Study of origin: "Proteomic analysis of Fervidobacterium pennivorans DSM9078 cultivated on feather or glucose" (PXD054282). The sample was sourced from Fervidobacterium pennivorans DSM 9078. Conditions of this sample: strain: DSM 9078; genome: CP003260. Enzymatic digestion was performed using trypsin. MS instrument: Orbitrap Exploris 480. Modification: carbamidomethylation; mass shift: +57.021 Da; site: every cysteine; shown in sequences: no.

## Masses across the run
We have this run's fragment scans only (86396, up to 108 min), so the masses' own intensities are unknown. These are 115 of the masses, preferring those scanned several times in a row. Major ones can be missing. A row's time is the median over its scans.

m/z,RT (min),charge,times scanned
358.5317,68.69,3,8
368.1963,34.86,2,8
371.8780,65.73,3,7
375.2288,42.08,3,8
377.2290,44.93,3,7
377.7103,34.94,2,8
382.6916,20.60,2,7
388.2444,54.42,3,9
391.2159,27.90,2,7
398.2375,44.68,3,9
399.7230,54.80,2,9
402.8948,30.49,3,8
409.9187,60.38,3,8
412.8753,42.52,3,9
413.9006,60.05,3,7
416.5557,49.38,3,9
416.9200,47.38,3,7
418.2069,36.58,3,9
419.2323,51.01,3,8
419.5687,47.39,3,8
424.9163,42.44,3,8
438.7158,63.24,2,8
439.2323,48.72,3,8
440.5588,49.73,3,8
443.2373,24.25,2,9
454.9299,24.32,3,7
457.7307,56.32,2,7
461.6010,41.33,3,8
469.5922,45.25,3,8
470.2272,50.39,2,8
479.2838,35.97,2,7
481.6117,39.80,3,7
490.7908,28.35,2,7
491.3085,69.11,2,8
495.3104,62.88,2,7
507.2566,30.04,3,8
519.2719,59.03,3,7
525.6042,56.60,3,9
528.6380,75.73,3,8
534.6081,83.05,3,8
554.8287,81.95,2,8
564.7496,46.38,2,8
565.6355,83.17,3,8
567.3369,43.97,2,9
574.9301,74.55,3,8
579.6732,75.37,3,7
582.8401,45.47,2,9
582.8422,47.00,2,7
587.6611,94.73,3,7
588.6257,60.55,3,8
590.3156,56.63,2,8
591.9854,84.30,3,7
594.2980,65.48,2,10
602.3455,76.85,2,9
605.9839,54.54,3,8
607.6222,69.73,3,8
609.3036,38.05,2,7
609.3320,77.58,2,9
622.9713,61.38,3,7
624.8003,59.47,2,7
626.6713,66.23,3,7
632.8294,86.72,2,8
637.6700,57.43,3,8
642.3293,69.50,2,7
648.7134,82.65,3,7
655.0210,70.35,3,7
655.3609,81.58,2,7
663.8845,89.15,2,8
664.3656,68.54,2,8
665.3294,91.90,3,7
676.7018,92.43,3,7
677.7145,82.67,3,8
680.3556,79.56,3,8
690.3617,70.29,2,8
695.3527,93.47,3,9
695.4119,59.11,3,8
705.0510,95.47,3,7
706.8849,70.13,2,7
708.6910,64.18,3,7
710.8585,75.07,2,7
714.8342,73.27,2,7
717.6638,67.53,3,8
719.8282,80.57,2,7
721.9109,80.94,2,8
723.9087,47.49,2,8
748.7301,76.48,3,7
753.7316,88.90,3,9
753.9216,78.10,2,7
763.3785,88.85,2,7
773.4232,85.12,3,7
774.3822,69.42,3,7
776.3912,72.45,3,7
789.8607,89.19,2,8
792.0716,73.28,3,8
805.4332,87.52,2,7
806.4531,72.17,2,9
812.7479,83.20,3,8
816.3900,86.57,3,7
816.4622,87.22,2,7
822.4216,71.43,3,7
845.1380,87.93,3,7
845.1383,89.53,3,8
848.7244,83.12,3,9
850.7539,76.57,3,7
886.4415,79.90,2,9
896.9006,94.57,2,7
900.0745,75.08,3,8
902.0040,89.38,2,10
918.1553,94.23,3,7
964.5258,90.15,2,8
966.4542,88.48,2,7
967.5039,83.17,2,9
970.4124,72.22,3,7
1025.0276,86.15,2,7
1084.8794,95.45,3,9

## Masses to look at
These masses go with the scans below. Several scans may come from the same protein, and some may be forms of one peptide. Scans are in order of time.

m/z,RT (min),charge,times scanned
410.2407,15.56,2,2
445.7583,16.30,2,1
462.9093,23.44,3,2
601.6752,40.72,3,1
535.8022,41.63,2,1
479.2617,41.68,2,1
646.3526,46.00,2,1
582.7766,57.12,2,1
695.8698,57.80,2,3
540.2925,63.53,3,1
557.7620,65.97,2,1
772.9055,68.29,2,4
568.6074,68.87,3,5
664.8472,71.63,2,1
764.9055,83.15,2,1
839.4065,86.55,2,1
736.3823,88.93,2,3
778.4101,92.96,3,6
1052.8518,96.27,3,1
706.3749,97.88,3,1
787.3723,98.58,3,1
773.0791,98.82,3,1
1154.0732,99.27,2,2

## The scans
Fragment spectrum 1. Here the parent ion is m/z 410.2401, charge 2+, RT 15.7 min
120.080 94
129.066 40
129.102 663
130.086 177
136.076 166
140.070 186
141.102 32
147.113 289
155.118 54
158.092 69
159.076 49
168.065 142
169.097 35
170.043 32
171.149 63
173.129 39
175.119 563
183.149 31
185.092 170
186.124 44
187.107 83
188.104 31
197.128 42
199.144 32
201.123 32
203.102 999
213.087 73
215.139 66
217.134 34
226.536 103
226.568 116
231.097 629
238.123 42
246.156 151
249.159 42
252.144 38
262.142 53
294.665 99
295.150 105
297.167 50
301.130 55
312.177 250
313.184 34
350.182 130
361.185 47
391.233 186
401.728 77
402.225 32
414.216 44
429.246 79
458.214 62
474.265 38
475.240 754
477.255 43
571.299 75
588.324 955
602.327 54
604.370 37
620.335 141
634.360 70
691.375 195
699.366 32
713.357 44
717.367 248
Ranked matches:
#1 KAGTAPFK: 70%
Protein: Isoleucine--tRNA ligase (ileS, Q9XDB4), if the peptide is right
Fragment matches: 120.080 (Imm-F), 129.102 (y1-H2O), 130.086 (y1-NH3), 147.113 (y1), 391.233 (y3), 401.728 (parent-NH3++), 429.246 (b5), 602.327 (y6-H2O), 620.335 (y6), 691.375 (y7)

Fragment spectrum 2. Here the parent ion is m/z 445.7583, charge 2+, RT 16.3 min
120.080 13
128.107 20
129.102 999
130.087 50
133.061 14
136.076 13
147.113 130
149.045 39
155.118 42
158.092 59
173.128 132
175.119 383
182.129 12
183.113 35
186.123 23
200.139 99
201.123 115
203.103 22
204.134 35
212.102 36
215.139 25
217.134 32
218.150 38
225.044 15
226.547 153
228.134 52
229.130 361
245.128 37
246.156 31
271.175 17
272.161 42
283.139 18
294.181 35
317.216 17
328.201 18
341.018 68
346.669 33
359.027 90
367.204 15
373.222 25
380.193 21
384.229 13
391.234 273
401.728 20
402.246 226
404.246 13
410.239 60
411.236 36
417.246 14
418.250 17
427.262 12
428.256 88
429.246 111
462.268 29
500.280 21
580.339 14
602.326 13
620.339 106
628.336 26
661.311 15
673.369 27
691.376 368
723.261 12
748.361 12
Ranked matches:
#1 AKAGTAPFK: 99%
Protein: Isoleucine--tRNA ligase (ileS, Q9XDB4)
Fragment matches: 120.080 (Imm-F), 129.102 (y1-H2O), 130.087 (y1-NH3), 147.113 (y1), 182.129 (b2-H2O), 183.113 (b2-NH3), 200.139 (b2), 271.175 (b3), 294.181 (y2), 328.201 (b4), 373.222 (y3-H2O), 391.234 (y3), 401.728 (y8-NH3++), 410.239 (y8++), 411.236 (b5-H2O), 429.246 (b5), 462.268 (y4), 500.280 (b6), 602.326 (y6-H2O), 620.339 (y6), 673.369 (y7-H2O), 691.376 (y7)

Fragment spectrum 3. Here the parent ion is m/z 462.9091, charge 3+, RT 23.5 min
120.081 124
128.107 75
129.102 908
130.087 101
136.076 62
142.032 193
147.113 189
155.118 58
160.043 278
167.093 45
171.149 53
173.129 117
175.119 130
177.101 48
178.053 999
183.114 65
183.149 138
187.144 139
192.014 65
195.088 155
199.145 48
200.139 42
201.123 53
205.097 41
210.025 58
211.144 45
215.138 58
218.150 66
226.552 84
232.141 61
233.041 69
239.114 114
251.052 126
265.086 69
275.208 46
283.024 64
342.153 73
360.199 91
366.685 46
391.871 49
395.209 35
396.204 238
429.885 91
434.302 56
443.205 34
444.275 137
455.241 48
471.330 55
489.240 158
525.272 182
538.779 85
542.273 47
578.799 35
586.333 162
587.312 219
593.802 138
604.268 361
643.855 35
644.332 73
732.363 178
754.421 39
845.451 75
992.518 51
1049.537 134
Ranked matches:
#1 VTHGFIKDEQGR: 99%
Protein: Isoleucine--tRNA ligase (ileS, Q9XDB4)
Fragment matches: 120.081 (Imm-F), 173.129 (a2), 175.119 (y1), 183.114 (b2-H2O), 201.123 (b2), 232.141 (y2), 342.153 (internal HGF), 360.199 (y3), 366.685 (y6++), 396.204 (y10+++), 429.885 (y11+++), 443.205 (internal THGF), 455.241 (internal HGFI), 489.240 (y4), 525.272 (y9++), 542.273 (b5), 593.802 (y10++), 604.268 (y5), 732.363 (y6), 845.451 (y7), 992.518 (y8), 1049.537 (y9)

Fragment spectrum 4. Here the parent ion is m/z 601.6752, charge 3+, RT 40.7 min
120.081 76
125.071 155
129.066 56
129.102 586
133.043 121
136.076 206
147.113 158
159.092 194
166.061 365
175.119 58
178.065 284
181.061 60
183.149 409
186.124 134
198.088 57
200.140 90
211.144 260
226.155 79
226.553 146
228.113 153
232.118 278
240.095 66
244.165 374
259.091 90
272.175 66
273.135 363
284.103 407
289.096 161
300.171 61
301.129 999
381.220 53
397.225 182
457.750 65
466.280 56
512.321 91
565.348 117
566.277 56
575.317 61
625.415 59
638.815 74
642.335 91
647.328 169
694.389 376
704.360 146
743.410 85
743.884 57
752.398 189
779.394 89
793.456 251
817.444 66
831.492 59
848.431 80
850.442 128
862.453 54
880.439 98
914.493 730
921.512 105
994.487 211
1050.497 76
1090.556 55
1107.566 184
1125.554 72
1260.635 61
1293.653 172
Ranked matches:
#1 VGKNIIEQQVEVYRK: 99%
Protein: Isoleucine--tRNA ligase (ileS, Q9XDB4)
Fragment matches: 129.102 (a2), 136.076 (Imm-Y), 147.113 (y1), 381.220 (b4-H2O), 397.225 (y6++), 466.280 (y3), 512.321 (b5), 565.348 (y4), 625.415 (b6), 694.389 (y5), 793.456 (y6), 921.512 (y7)
Another precursor seems to contribute: YHPIWLNTHFNHPK (3+), giving 244.165 (y2), 301.129 (b2), 642.335 (y5), 779.394 (y6), 880.439 (y7), 994.487 (y8), 1107.566 (y9), 1293.653 (y10)

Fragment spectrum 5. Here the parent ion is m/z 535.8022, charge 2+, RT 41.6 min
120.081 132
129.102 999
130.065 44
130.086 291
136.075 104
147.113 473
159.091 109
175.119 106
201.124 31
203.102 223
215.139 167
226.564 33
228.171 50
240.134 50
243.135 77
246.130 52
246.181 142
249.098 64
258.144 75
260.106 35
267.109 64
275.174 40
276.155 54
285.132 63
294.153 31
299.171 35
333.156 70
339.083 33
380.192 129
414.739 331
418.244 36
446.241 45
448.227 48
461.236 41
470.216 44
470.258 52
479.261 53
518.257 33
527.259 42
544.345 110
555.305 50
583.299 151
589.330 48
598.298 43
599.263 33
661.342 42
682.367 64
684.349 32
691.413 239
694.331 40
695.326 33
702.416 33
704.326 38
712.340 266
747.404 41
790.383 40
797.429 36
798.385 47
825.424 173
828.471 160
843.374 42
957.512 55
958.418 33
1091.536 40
Ranked matches:
#1 IEHFANIVK: 99%
Protein: Isoleucine--tRNA ligase (ileS, Q9XDB4)
Fragment matches: 120.081 (Imm-F), 129.102 (y1-H2O), 130.086 (y1-NH3), 147.113 (y1), 215.139 (a2), 228.171 (y2-H2O), 243.135 (b2), 246.181 (y2), 249.098 (internal EH-H2O), 267.109 (internal EH), 285.132 (internal HF), 299.171 (internal ANI), 333.156 (internal FAN), 380.192 (b3), 414.739 (y7++), 446.241 (internal FANI), 470.216 (internal HFAN), 470.258 (y8-H2O++), 479.261 (y8++), 527.259 (b4), 544.345 (y5), 598.298 (b5), 684.349 (a6), 691.413 (y6), 694.331 (b6-H2O), 712.340 (b6), 797.429 (a7), 825.424 (b7), 828.471 (y7), 957.512 (y8)

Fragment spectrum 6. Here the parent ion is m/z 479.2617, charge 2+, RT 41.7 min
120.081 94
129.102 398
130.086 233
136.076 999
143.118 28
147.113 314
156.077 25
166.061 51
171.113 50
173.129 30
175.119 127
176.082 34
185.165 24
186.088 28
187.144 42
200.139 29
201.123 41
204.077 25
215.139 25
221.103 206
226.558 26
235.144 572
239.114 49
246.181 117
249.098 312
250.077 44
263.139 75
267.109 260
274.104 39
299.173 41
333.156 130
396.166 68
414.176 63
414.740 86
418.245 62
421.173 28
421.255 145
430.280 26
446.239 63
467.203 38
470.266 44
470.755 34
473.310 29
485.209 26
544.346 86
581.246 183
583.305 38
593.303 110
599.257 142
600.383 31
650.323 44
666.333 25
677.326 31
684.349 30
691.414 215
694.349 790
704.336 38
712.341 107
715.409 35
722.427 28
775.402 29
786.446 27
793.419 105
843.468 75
Against scan 5, this peptide measures about 113.08 Da lighter. The peaks in common include that scan's y1, y2, y5, y6 and y7++. Moved by the same mass: that scan's b3 to 267.109 (b2 here), b4 to 414.176 (b3 here), b5 to 485.209 (b4 here), b6 to 599.257 (b5 here), b7 to 712.341 (b6 here).
Ranked matches:
#1 EHFANIVK: 99%
Protein: Isoleucine--tRNA ligase (ileS, Q9XDB4)
Fragment matches: 120.081 (Imm-F), 129.102 (y1-H2O), 130.086 (y1-NH3), 147.113 (y1), 239.114 (a2), 246.181 (y2), 249.098 (b2-H2O), 267.109 (b2), 299.173 (internal ANI), 333.156 (internal FAN), 396.166 (b3-H2O), 414.176 (b3), 414.740 (y7++), 446.239 (internal FANI), 467.203 (b4-H2O), 473.310 (y4), 485.209 (b4), 544.346 (y5), 581.246 (b5-H2O), 599.257 (b5), 684.349 (a6), 691.414 (y6), 712.341 (b6)

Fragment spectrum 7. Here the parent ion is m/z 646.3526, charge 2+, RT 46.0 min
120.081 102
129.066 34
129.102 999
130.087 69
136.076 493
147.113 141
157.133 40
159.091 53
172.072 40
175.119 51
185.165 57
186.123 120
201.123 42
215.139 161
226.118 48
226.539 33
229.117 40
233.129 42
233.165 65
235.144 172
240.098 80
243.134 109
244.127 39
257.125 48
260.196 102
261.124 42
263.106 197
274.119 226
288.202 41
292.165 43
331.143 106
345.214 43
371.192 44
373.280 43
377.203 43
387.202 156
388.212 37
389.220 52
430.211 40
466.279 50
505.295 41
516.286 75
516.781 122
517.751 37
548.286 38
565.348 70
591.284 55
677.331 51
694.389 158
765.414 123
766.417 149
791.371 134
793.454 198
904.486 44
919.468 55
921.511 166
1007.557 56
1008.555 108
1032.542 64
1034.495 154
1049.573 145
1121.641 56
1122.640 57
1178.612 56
Against scan 4, this peptide measures about 511.31 Da lighter. Shared peaks include that scan's y1, y3, y4, y5, y6 and y7.
Ranked matches:
#1 IEQQVEVYRK: 99%
Protein: Isoleucine--tRNA ligase (ileS, Q9XDB4)
Fragment matches: 129.102 (y1-H2O), 130.087 (y1-NH3), 136.076 (Imm-Y), 147.113 (y1), 215.139 (a2), 243.134 (b2), 371.192 (b3), 466.279 (y3), 516.286 (y8-H2O++), 516.781 (y8-NH3++), 548.286 (internal EVYR), 565.348 (y4), 694.389 (y5), 793.454 (y6), 904.486 (y7-NH3), 921.511 (y7), 1032.542 (y8-NH3), 1049.573 (y8), 1178.612 (y9)

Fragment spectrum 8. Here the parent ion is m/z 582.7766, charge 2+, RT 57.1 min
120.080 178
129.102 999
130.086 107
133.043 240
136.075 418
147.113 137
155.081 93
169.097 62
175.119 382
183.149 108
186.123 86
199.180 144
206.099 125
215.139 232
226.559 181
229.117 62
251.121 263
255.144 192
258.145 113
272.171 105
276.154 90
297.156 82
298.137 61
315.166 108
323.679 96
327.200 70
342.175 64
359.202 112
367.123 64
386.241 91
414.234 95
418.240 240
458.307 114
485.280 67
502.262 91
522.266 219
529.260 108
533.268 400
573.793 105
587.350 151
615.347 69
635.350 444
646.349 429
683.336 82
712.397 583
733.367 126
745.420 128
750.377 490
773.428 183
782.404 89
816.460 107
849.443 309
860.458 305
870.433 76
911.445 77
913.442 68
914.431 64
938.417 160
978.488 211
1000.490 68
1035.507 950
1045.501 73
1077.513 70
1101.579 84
Ranked matches:
#1 SGCSWEAVIR: 90%
Protein: Isoleucine--tRNA ligase (ileS, Q9XDB4)
Fragment matches: 133.043 (Imm-C(cam)), 175.119 (y1), 458.307 (y4), 587.350 (y5), 773.428 (y6), 860.458 (y7), 1077.513 (y9)

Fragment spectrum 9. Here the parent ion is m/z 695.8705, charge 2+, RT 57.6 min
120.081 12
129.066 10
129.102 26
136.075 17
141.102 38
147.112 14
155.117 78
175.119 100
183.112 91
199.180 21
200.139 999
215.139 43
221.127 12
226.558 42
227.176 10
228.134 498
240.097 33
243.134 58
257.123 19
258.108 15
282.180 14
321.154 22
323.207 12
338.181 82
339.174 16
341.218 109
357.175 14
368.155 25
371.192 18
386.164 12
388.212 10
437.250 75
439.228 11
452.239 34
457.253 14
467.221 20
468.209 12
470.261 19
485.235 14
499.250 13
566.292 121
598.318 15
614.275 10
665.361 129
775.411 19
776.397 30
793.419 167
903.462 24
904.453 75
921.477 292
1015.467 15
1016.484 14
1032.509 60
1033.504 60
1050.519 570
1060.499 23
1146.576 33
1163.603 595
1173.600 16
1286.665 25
Ranked matches:
#1 NIIEQQVEVYR: 99%
Protein: Isoleucine--tRNA ligase (ileS, Q9XDB4)
Fragment matches: 136.075 (Imm-Y), 175.119 (y1), 199.180 (internal II-CO), 200.139 (a2), 215.139 (internal IE-CO), 227.176 (internal II), 228.134 (b2), 240.097 (internal EQ-H2O), 243.134 (internal IE), 257.123 (internal QQ), 258.108 (internal EQ), 321.154 (y2-NH3), 323.207 (b3-H2O), 338.181 (y2), 341.218 (b3), 357.175 (internal QVE), 368.155 (internal EQQ-H2O), 371.192 (internal IEQ), 386.164 (internal EQQ), 388.212 (y6-H2O++), 437.250 (y3), 452.239 (y7-H2O++), 470.261 (b4), 485.235 (internal EQQV), 499.250 (internal IEQQ), 566.292 (y4), 598.318 (b5), 665.361 (y5), 775.411 (y6-H2O), 776.397 (y6-NH3), 793.419 (y6), 903.462 (y7-H2O), 904.453 (y7-NH3), 921.477 (y7), 1032.509 (y8-H2O), 1033.504 (y8-H2O M+1), 1050.519 (y8), 1146.576 (y9-NH3), 1163.603 (y9)

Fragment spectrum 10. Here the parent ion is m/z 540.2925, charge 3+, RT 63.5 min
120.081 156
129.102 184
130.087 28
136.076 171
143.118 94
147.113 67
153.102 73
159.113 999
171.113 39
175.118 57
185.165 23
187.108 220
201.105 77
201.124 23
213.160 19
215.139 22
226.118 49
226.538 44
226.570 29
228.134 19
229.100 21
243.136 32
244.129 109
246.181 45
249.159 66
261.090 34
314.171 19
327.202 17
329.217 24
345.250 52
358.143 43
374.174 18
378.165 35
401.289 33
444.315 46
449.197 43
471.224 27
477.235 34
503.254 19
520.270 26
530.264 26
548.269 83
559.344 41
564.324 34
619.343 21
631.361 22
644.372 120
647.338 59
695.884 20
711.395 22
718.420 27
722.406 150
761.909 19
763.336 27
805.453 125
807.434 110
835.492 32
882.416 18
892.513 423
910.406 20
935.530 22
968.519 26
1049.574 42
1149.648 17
Ranked matches:
#1 PMEIVNKYGADILR: 98%
Protein: Isoleucine--tRNA ligase (ileS, Q9XDB4)
Fragment matches: 136.076 (Imm-Y), 175.118 (y1), 201.105 (a2), 229.100 (b2), 358.143 (b3), 401.289 (y3), 471.224 (b4), 631.361 (y11++), 644.372 (y6), 695.884 (y12++), 807.434 (y7), 935.530 (y8), 1049.574 (y9)

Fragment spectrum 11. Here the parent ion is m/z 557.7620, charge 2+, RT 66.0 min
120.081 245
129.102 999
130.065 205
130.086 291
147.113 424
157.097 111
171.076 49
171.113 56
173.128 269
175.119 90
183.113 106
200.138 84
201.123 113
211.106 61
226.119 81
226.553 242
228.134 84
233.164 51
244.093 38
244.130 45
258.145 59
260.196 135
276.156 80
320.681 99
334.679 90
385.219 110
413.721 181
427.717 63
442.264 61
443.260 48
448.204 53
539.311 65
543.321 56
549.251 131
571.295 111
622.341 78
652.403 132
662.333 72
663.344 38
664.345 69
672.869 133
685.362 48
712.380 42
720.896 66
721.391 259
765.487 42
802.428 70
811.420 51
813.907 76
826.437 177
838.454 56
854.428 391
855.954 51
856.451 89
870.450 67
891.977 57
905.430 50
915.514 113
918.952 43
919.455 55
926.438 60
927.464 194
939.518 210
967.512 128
Ranked matches:
#1 STDFFDNIR: 80%
#2 DRFFTGDEK: 15%
Different peptides fit this precursor.
Protein: Isoleucine--tRNA ligase (ileS, Q9XDB4), if the peptide is right
Fragment matches, assuming the first: 120.081 (Imm-F), 171.076 (b2-H2O), 175.119 (y1), 385.219 (y3-NH3), 549.251 (parent-NH3++), 664.345 (y5), 811.420 (y6), 926.438 (y7)

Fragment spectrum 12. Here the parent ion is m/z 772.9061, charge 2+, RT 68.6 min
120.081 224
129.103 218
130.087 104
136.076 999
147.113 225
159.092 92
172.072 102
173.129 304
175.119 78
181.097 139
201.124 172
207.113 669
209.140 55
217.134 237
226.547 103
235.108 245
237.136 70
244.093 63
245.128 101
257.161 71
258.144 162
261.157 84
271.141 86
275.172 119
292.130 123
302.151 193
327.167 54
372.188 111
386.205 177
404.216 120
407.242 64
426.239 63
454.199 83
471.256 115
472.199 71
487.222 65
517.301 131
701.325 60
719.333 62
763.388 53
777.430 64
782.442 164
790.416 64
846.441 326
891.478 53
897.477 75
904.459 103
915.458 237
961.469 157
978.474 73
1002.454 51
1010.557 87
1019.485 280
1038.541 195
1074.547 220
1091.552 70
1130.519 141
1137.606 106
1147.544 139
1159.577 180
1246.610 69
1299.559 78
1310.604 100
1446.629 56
Ranked matches:
#1 SLGNVIDPM[+15.9949]EIVNK: 99%
Protein: Isoleucine--tRNA ligase (ileS, Q9XDB4)
Fragment matches: 129.103 (y1-H2O), 130.087 (y1-NH3), 147.113 (y1), 173.129 (a2), 201.124 (b2), 258.144 (b3), 261.157 (y2), 271.141 (internal GNV), 372.188 (b4), 471.256 (b5), 487.222 (internal PM[+15.9949]EI), 782.442 (y7-CH4SO), 846.441 (y7), 961.469 (y8), 1010.557 (y9-CH4SO), 1074.547 (y9)
Another precursor seems to contribute: WNSPFPVAADESAR (2+), giving 175.119 (y1), 719.333 (y7), 915.458 (y9), 1159.577 (y11), 1246.610 (y12)

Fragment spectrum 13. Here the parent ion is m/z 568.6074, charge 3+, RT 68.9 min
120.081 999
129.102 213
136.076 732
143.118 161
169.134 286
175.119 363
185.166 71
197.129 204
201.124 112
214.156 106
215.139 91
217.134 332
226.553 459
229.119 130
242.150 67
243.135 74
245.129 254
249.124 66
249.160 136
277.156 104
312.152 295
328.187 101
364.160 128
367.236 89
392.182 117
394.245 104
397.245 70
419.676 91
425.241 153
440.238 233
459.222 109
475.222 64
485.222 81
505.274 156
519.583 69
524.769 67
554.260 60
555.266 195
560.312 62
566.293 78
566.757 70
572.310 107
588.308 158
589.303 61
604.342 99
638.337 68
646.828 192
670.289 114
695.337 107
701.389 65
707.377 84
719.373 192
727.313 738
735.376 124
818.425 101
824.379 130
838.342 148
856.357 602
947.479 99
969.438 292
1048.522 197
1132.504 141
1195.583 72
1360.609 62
Ranked matches:
#1 FPVDLYLEGDDQHR: 99%
Protein: Isoleucine--tRNA ligase (ileS, Q9XDB4)
Fragment matches: 120.081 (Imm-F), 136.076 (Imm-Y), 169.134 (internal PV-CO), 175.119 (y1), 197.129 (internal PV), 201.124 (internal DL-CO), 215.139 (internal LE-CO), 217.134 (a2), 229.119 (internal DL), 243.135 (internal LE), 245.129 (b2), 249.160 (internal LY-CO), 277.156 (internal LY), 328.187 (internal VDL), 364.160 (y6++), 392.182 (internal DLY), 419.676 (y7-H2O++), 425.241 (internal PVDL), 440.238 (y3), 459.222 (b4), 485.222 (y8++), 519.583 (y13+++), 555.266 (y4), 566.757 (y9++), 572.310 (b5), 588.308 (internal PVDLY), 670.289 (y5), 701.389 (internal PVDLYL), 707.377 (a6), 727.313 (y6), 735.376 (b6), 838.342 (y7-H2O), 856.357 (y7), 969.438 (y8), 1132.504 (y9), 1360.609 (y11)
Another precursor seems to contribute: QLGIPFTEVDVSKDR (3+), giving 242.150 (b2), 505.274 (y4), 604.342 (y5), 719.373 (y6), 947.479 (y8)

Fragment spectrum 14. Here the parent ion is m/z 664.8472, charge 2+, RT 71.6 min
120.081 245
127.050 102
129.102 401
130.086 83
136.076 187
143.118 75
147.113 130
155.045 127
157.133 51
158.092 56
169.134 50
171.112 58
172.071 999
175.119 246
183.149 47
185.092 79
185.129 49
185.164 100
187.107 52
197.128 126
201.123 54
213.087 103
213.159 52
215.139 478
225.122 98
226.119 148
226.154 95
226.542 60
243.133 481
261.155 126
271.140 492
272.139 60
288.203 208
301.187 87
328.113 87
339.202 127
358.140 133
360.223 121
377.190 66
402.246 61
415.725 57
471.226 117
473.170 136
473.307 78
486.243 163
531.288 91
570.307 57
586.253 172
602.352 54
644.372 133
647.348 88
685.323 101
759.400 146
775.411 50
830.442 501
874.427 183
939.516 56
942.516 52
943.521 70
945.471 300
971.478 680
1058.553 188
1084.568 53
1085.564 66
Ranked matches:
#1 GNVIDPMEIVNK: 99%
Protein: Isoleucine--tRNA ligase (ileS, Q9XDB4)
Fragment matches: 129.102 (y1-H2O), 130.086 (y1-NH3), 147.113 (y1), 155.045 (b2-NH3), 172.071 (b2), 261.155 (y2), 271.140 (b3), 358.140 (internal PME), 360.223 (y3), 415.725 (y7++), 471.226 (internal PMEI), 473.170 (internal DPME), 473.307 (y4), 570.307 (y10-H2O++), 602.352 (y5), 830.442 (y7), 945.471 (y8), 1058.553 (y9)

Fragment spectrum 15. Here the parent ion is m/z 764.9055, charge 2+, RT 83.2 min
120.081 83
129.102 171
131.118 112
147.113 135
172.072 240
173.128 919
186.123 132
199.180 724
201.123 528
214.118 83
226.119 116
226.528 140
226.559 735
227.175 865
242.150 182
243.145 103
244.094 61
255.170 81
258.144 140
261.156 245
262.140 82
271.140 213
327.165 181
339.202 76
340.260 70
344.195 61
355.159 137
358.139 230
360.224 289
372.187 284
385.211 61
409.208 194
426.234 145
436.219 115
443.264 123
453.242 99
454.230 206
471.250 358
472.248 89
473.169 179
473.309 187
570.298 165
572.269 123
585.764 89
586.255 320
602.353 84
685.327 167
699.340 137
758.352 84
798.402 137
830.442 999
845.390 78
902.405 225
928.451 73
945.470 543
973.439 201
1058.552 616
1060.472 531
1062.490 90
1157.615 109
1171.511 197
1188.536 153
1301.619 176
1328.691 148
Relative to scan 12, the neutral mass is about 16.00 Da lighter. Recurring here: scan 12's b2, b3, b4, b5, y1 and y2. Moved by the same mass: scan 12's y7 to 830.442, y8 to 945.470, y9 to 1058.552.
Ranked matches:
#1 SLGNVIDPMEIVNK: 99%
Protein: Isoleucine--tRNA ligase (ileS, Q9XDB4)
Fragment matches: 129.102 (y1-H2O), 147.113 (y1), 172.072 (internal GN), 173.128 (a2), 186.123 (internal NV-CO), 201.123 (b2), 214.118 (internal NV), 243.145 (y2-H2O), 258.144 (b3), 261.156 (y2), 271.140 (internal GNV), 344.195 (a4), 355.159 (b4-NH3), 360.224 (y3), 372.187 (b4), 443.264 (a5), 453.242 (b5-H2O), 454.230 (b5-NH3), 471.250 (b5), 473.169 (internal DPME), 473.309 (y4), 570.298 (internal PMEIV), 602.353 (y5), 830.442 (y7), 928.451 (y8-NH3), 945.470 (y8), 1058.552 (y9), 1157.615 (y10), 1328.691 (y12)
Another precursor seems to contribute: ILLQSAGSWYFDK (2+), giving 227.175 (b2), 262.140 (y2), 340.260 (b3), 409.208 (y3), 572.269 (y4), 758.352 (y5), 902.405 (y7), 973.439 (y8), 1060.472 (y9), 1188.536 (y10), 1301.619 (y11)

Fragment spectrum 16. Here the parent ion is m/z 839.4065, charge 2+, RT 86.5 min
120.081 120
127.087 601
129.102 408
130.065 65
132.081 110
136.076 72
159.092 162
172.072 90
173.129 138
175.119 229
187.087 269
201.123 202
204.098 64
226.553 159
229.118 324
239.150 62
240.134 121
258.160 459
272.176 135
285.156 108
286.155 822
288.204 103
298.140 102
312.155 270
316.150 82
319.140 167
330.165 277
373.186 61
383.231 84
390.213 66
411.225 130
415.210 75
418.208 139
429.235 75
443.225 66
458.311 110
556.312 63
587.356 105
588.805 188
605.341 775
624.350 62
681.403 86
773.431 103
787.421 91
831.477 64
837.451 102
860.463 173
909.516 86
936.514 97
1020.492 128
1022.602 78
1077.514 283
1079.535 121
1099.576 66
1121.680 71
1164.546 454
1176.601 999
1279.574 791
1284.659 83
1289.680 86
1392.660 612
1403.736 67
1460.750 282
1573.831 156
Against scan 8, this peptide measures about 513.26 Da heavier. Shared peaks include scan 8's y1, y4, y5, y6, y7 and y9.
Ranked matches:
#1 VWIDSGCSWEAVIR: 99%
Protein: Isoleucine--tRNA ligase (ileS, Q9XDB4)
Fragment matches: 159.092 (Imm-W), 175.119 (y1), 258.160 (a2), 286.155 (b2), 288.204 (y2), 298.140 (internal IDS-H2O), 316.150 (internal IDS), 458.311 (y4), 587.356 (y5), 773.431 (y6), 860.463 (y7), 1020.492 (y8), 1077.514 (y9), 1164.546 (y10), 1279.574 (y11), 1392.660 (y12)

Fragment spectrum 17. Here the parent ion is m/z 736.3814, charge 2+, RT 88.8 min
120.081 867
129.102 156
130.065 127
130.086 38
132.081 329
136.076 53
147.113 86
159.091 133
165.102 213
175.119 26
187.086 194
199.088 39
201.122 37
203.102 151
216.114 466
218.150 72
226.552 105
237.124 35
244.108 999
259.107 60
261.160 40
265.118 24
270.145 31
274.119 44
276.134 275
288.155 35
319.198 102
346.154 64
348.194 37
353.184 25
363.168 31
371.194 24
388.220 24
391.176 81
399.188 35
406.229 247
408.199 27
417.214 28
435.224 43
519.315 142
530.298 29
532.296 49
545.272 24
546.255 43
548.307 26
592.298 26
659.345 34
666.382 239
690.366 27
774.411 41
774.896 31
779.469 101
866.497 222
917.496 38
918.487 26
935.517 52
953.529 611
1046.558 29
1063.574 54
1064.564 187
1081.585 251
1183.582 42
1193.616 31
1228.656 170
Ranked matches:
#1 GWFQSSIFLSTAK: 99%
Protein: Isoleucine--tRNA ligase (ileS, Q9XDB4)
Fragment matches: 120.081 (Imm-F), 129.102 (y1-H2O), 130.086 (y1-NH3), 147.113 (y1), 159.091 (Imm-W), 201.122 (y2-NH3), 216.114 (a2), 218.150 (y2), 244.108 (b2), 261.160 (internal IF), 270.145 (internal SSI-H2O), 276.134 (internal FQ), 288.155 (internal SSI), 319.198 (y3), 348.194 (internal SIF), 363.168 (internal FQS), 388.220 (y4-H2O), 391.176 (b3), 406.229 (y4), 435.224 (internal SSIF), 519.315 (y5), 532.296 (y10-H2O++), 666.382 (y6), 779.469 (y7), 866.497 (y8), 935.517 (y9-H2O), 953.529 (y9), 1063.574 (y10-H2O), 1064.564 (y10-NH3), 1081.585 (y10), 1228.656 (y11)

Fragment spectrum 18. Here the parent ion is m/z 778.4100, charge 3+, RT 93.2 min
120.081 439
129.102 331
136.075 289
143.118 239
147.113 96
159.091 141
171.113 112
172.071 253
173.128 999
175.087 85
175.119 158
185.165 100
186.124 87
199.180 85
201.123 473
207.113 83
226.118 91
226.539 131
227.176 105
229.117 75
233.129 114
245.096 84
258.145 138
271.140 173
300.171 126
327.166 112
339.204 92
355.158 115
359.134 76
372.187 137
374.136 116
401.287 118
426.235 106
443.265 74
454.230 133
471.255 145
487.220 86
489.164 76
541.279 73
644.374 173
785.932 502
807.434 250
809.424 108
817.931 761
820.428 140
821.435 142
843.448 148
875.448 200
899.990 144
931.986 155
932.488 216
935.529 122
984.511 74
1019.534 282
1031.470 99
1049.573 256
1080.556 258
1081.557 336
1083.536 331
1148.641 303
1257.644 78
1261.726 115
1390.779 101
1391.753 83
Relative to scan 12, this peptide measures about 788.41 Da heavier. The peaks in common include scan 12's b2, b3, b4 and b5. Shifted by that mass: that scan's y1 to 935.529 (y8 here), y2 to 1049.573 (y9 here).
Ranked matches:
#1 SLGNVIDPM[+15.9949]EIVNKYGADILR: 99%
Protein: Isoleucine--tRNA ligase (ileS, Q9XDB4)
Fragment matches: 136.075 (Imm-Y), 143.118 (internal LG-CO), 171.113 (internal LG), 172.071 (internal GN), 173.128 (a2), 175.119 (y1), 199.180 (internal IL-CO), 201.123 (b2), 227.176 (internal IL), 229.117 (internal ID), 245.096 (internal PM[+15.9949]), 258.145 (b3), 271.140 (internal GNV), 355.158 (b4-NH3), 372.187 (b4), 374.136 (internal PM[+15.9949]E), 401.287 (y3), 454.230 (b5-NH3), 471.255 (b5), 487.220 (internal PM[+15.9949]EI), 489.164 (internal DPM[+15.9949]E), 644.374 (y6), 785.932 (y14-CH4SO++), 807.434 (y7), 809.424 (y14-NH3++), 817.931 (y14++), 843.448 (y15-CH4SO++), 875.448 (y15++), 899.990 (y16-CH4SO++), 931.986 (y16++), 932.488 (y16++ M+1), 935.529 (y8), 1049.573 (y9), 1148.641 (y10), 1261.726 (y11), 1390.779 (y12)

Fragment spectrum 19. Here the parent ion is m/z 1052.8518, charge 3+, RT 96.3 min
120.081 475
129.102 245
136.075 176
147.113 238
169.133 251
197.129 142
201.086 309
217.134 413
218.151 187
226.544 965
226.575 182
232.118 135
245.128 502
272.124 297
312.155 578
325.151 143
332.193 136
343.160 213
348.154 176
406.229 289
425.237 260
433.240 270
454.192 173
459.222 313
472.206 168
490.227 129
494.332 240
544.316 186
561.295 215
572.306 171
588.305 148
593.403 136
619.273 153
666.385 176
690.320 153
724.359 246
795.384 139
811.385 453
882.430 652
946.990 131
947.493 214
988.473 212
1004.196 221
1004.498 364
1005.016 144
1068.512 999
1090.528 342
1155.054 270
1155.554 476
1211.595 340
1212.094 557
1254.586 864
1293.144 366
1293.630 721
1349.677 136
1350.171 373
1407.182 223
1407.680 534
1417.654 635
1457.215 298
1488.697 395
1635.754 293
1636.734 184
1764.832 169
Relative to scan 13, the neutral mass is about 1452.73 Da heavier. Recurring here: scan 13's b2, b4 and b5. Shifted by that mass, divided by the ion's charge: scan 13's y6++ to 1090.528 (y19++ here), y8++ to 1211.595 (y21++ here), y9++ to 1293.144 (y22++ here).
Ranked matches:
#1 FPVDLYLEGDDQHRGWFQSSIFLSTAK: 99%
Protein: Isoleucine--tRNA ligase (ileS, Q9XDB4)
Fragment matches: 120.081 (Imm-F), 129.102 (y1-H2O), 136.075 (Imm-Y), 147.113 (y1), 217.134 (a2), 218.151 (y2), 245.128 (b2), 312.155 (internal PVD), 406.229 (y4), 425.237 (y8-NH3++), 459.222 (b4), 544.316 (a5), 572.306 (b5), 588.305 (internal PVDLY), 666.385 (y6), 946.990 (y16++), 947.493 (y16++ M+1), 1004.498 (y17++), 1090.528 (y19++), 1155.054 (y20++), 1155.554 (y20++ M+1), 1211.595 (y21++), 1212.094 (y21++ M+1), 1293.144 (y22++), 1349.677 (y23++), 1350.171 (y23++ M+1), 1407.182 (y24++), 1407.680 (y24++ M+1)

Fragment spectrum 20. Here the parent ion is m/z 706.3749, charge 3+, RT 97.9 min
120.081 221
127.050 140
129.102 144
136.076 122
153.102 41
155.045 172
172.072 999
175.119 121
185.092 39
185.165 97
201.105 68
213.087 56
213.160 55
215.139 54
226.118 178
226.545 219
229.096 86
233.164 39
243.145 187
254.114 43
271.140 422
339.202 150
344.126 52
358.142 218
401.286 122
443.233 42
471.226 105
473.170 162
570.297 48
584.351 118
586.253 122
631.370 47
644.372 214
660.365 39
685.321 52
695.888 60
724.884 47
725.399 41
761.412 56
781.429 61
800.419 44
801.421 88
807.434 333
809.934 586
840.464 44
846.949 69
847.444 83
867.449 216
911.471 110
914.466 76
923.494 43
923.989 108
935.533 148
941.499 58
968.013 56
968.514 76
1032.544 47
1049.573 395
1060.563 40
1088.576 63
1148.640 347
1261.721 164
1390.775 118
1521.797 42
Against scan 10, the neutral mass is about 498.25 Da heavier. The peaks in common include that scan's y1, y3, y6, y7, y8, y9, y11++ and y12++.
Ranked matches:
#1 GNVIDPMEIVNKYGADILR: 99%
Protein: Isoleucine--tRNA ligase (ileS, Q9XDB4)
Fragment matches: 136.076 (Imm-Y), 155.045 (b2-NH3), 172.072 (b2), 175.119 (y1), 185.092 (internal DP-CO), 185.165 (internal VI-CO), 213.087 (internal DP), 213.160 (internal VI), 243.145 (a3), 254.114 (b3-NH3), 271.140 (b3), 344.126 (internal DPM), 358.142 (internal PME), 401.286 (y3), 471.226 (internal PMEI), 473.170 (internal DPME), 570.297 (internal PMEIV), 631.370 (y11++), 644.372 (y6), 695.888 (y12++), 761.412 (y13++), 801.421 (y14-NH3++), 807.434 (y7), 809.934 (y14++), 867.449 (y15++), 923.989 (y16++), 935.533 (y8), 1032.544 (y9-NH3), 1049.573 (y9), 1148.640 (y10), 1261.721 (y11), 1390.775 (y12), 1521.797 (y13)

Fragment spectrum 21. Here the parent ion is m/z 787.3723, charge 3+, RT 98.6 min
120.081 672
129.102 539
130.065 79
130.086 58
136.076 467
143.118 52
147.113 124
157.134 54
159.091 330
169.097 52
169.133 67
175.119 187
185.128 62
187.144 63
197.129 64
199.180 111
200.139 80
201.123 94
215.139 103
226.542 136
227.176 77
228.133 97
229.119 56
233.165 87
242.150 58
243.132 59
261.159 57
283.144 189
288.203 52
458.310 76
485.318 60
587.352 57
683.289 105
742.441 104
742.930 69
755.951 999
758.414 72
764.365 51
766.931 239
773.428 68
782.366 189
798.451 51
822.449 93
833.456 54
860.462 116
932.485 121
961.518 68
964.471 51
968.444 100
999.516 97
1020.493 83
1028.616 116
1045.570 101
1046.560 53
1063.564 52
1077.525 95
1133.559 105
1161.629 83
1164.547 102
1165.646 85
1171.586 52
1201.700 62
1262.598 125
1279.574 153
Against scan 16, this peptide measures about 682.30 Da heavier. Shared peaks include that scan's y4, y5, y6, y7, y8, y9, y10 and y11. Moved by the same mass: scan 16's b2 to 968.444 (b8 here).
Ranked matches:
#1 THDTLDVWIDSGCSWEAVIR: 99%
Protein: Isoleucine--tRNA ligase (ileS, Q9XDB4)
Fragment matches: 159.091 (Imm-W), 175.119 (y1), 288.203 (y2), 458.310 (y4), 587.352 (y5), 764.365 (b7-H2O), 773.428 (y6), 782.366 (b7), 860.462 (y7), 968.444 (b8), 1020.493 (y8), 1077.525 (y9), 1164.547 (y10), 1279.574 (y11)

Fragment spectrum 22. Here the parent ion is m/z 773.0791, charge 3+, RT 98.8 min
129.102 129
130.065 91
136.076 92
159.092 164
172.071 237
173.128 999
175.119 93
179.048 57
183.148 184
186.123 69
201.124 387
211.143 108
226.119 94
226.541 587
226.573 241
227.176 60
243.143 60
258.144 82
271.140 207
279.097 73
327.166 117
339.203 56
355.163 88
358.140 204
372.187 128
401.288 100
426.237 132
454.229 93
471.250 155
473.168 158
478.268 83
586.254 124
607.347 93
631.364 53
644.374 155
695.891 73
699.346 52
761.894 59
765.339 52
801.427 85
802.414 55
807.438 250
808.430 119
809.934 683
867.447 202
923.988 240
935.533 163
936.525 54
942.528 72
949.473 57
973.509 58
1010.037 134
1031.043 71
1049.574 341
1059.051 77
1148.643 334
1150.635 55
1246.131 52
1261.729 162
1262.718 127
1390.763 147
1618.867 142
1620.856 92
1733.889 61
Against scan 18, the neutral mass is about 15.99 Da lighter. Recurring here: scan 18's y3, y6, y7, y8, y9, y10, y11 and y12. Moved by the same mass, divided by the ion's charge: that scan's y14++ to 809.934, y15++ to 867.447, y16++ to 923.988.
Ranked matches:
#1 SLGNVIDPMEIVNKYGADILR: 99%
Protein: Isoleucine--tRNA ligase (ileS, Q9XDB4)
Fragment matches: 136.076 (Imm-Y), 172.071 (internal GN), 173.128 (a2), 175.119 (y1), 201.124 (b2), 227.176 (internal IL), 243.143 (internal NK), 258.144 (b3), 271.140 (internal GNV), 355.163 (b4-NH3), 372.187 (b4), 401.288 (y3), 454.229 (b5-NH3), 471.250 (b5), 473.168 (internal DPME), 631.364 (y11++), 644.374 (y6), 695.891 (y12++), 801.427 (y14-NH3++), 807.438 (y7), 809.934 (y14++), 867.447 (y15++), 923.988 (y16++), 935.533 (y8), 1049.574 (y9), 1059.051 (y19++), 1148.643 (y10), 1261.729 (y11), 1390.763 (y12), 1618.867 (y14), 1733.889 (y15)

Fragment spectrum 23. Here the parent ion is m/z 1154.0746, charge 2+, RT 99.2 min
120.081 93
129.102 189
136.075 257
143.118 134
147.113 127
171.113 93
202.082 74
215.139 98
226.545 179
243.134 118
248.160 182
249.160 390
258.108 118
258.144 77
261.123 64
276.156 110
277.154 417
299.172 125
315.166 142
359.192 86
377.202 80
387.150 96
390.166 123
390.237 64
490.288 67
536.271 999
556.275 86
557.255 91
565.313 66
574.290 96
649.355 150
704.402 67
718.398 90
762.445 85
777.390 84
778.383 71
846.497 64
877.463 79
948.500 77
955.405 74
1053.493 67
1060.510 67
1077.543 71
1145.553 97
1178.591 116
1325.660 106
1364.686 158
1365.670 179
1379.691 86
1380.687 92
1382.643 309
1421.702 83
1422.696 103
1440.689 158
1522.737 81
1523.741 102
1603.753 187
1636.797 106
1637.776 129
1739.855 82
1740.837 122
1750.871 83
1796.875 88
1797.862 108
Ranked matches:
#1 YLLSNLYDFTEADLLPYEK: 99%
Protein: Isoleucine--tRNA ligase (ileS, Q9XDB4)
Fragment matches: 120.081 (Imm-F), 129.102 (y1-H2O), 136.075 (Imm-Y), 147.113 (y1), 202.082 (internal SN), 249.160 (a2), 258.144 (y2-H2O), 261.123 (internal PY), 276.156 (y2), 277.154 (b2), 315.166 (internal LSN), 390.166 (internal PYE), 390.237 (b3), 536.271 (y4), 574.290 (b5-NH3), 649.355 (y5), 704.402 (b6), 762.445 (y6), 877.463 (y7), 948.500 (y8), 1060.510 (y9-NH3), 1077.543 (y9), 1145.553 (parent-NH3++), 1178.591 (y10), 1325.660 (y11), 1440.689 (y12), 1603.753 (y13)

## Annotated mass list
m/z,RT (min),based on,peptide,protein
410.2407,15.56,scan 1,KAGTAPFK (uncertain),"ileS, if the peptide is right"
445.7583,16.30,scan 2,AKAGTAPFK,ileS
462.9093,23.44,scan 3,VTHGFIKDEQGR,ileS
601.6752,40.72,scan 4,VGKNIIEQQVEVYRK,ileS
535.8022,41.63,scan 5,IEHFANIVK,ileS
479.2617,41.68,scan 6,EHFANIVK,ileS
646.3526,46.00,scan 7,IEQQVEVYRK,ileS
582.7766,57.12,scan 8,SGCSWEAVIR,ileS
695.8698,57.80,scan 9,NIIEQQVEVYR,ileS
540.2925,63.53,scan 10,PMEIVNKYGADILR,ileS
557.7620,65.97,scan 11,STDFFDNIR (uncertain),"ileS, if the peptide is right"
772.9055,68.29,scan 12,SLGNVIDPM[+15.9949]EIVNK,ileS
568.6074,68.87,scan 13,FPVDLYLEGDDQHR,ileS
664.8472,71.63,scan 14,GNVIDPMEIVNK,ileS
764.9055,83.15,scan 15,SLGNVIDPMEIVNK,ileS
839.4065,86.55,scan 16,VWIDSGCSWEAVIR,ileS
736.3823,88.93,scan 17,GWFQSSIFLSTAK,ileS
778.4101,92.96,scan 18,SLGNVIDPM[+15.9949]EIVNKYGADILR,ileS
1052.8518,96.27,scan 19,FPVDLYLEGDDQHRGWFQSSIFLSTAK,ileS
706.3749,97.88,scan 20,GNVIDPMEIVNKYGADILR,ileS
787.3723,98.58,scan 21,THDTLDVWIDSGCSWEAVIR,ileS
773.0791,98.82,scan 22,SLGNVIDPMEIVNKYGADILR,ileS
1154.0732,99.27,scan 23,YLLSNLYDFTEADLLPYEK,ileS

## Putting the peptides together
- Scans 2, 3, 4, 5, 6, 7, 8, 9, 10, 12, 13, 14, 15, 16, 17, 18, 19, 20, 21, 22 and 23: 19 peptides of Isoleucine--tRNA ligase (ileS, Q9XDB4). These scans cover residues 476-484, 517-536, 542-575, 578-589, 594-614, 628-642 and 649-667 of its 912 residues. Scans 1 and 11 may belong here too.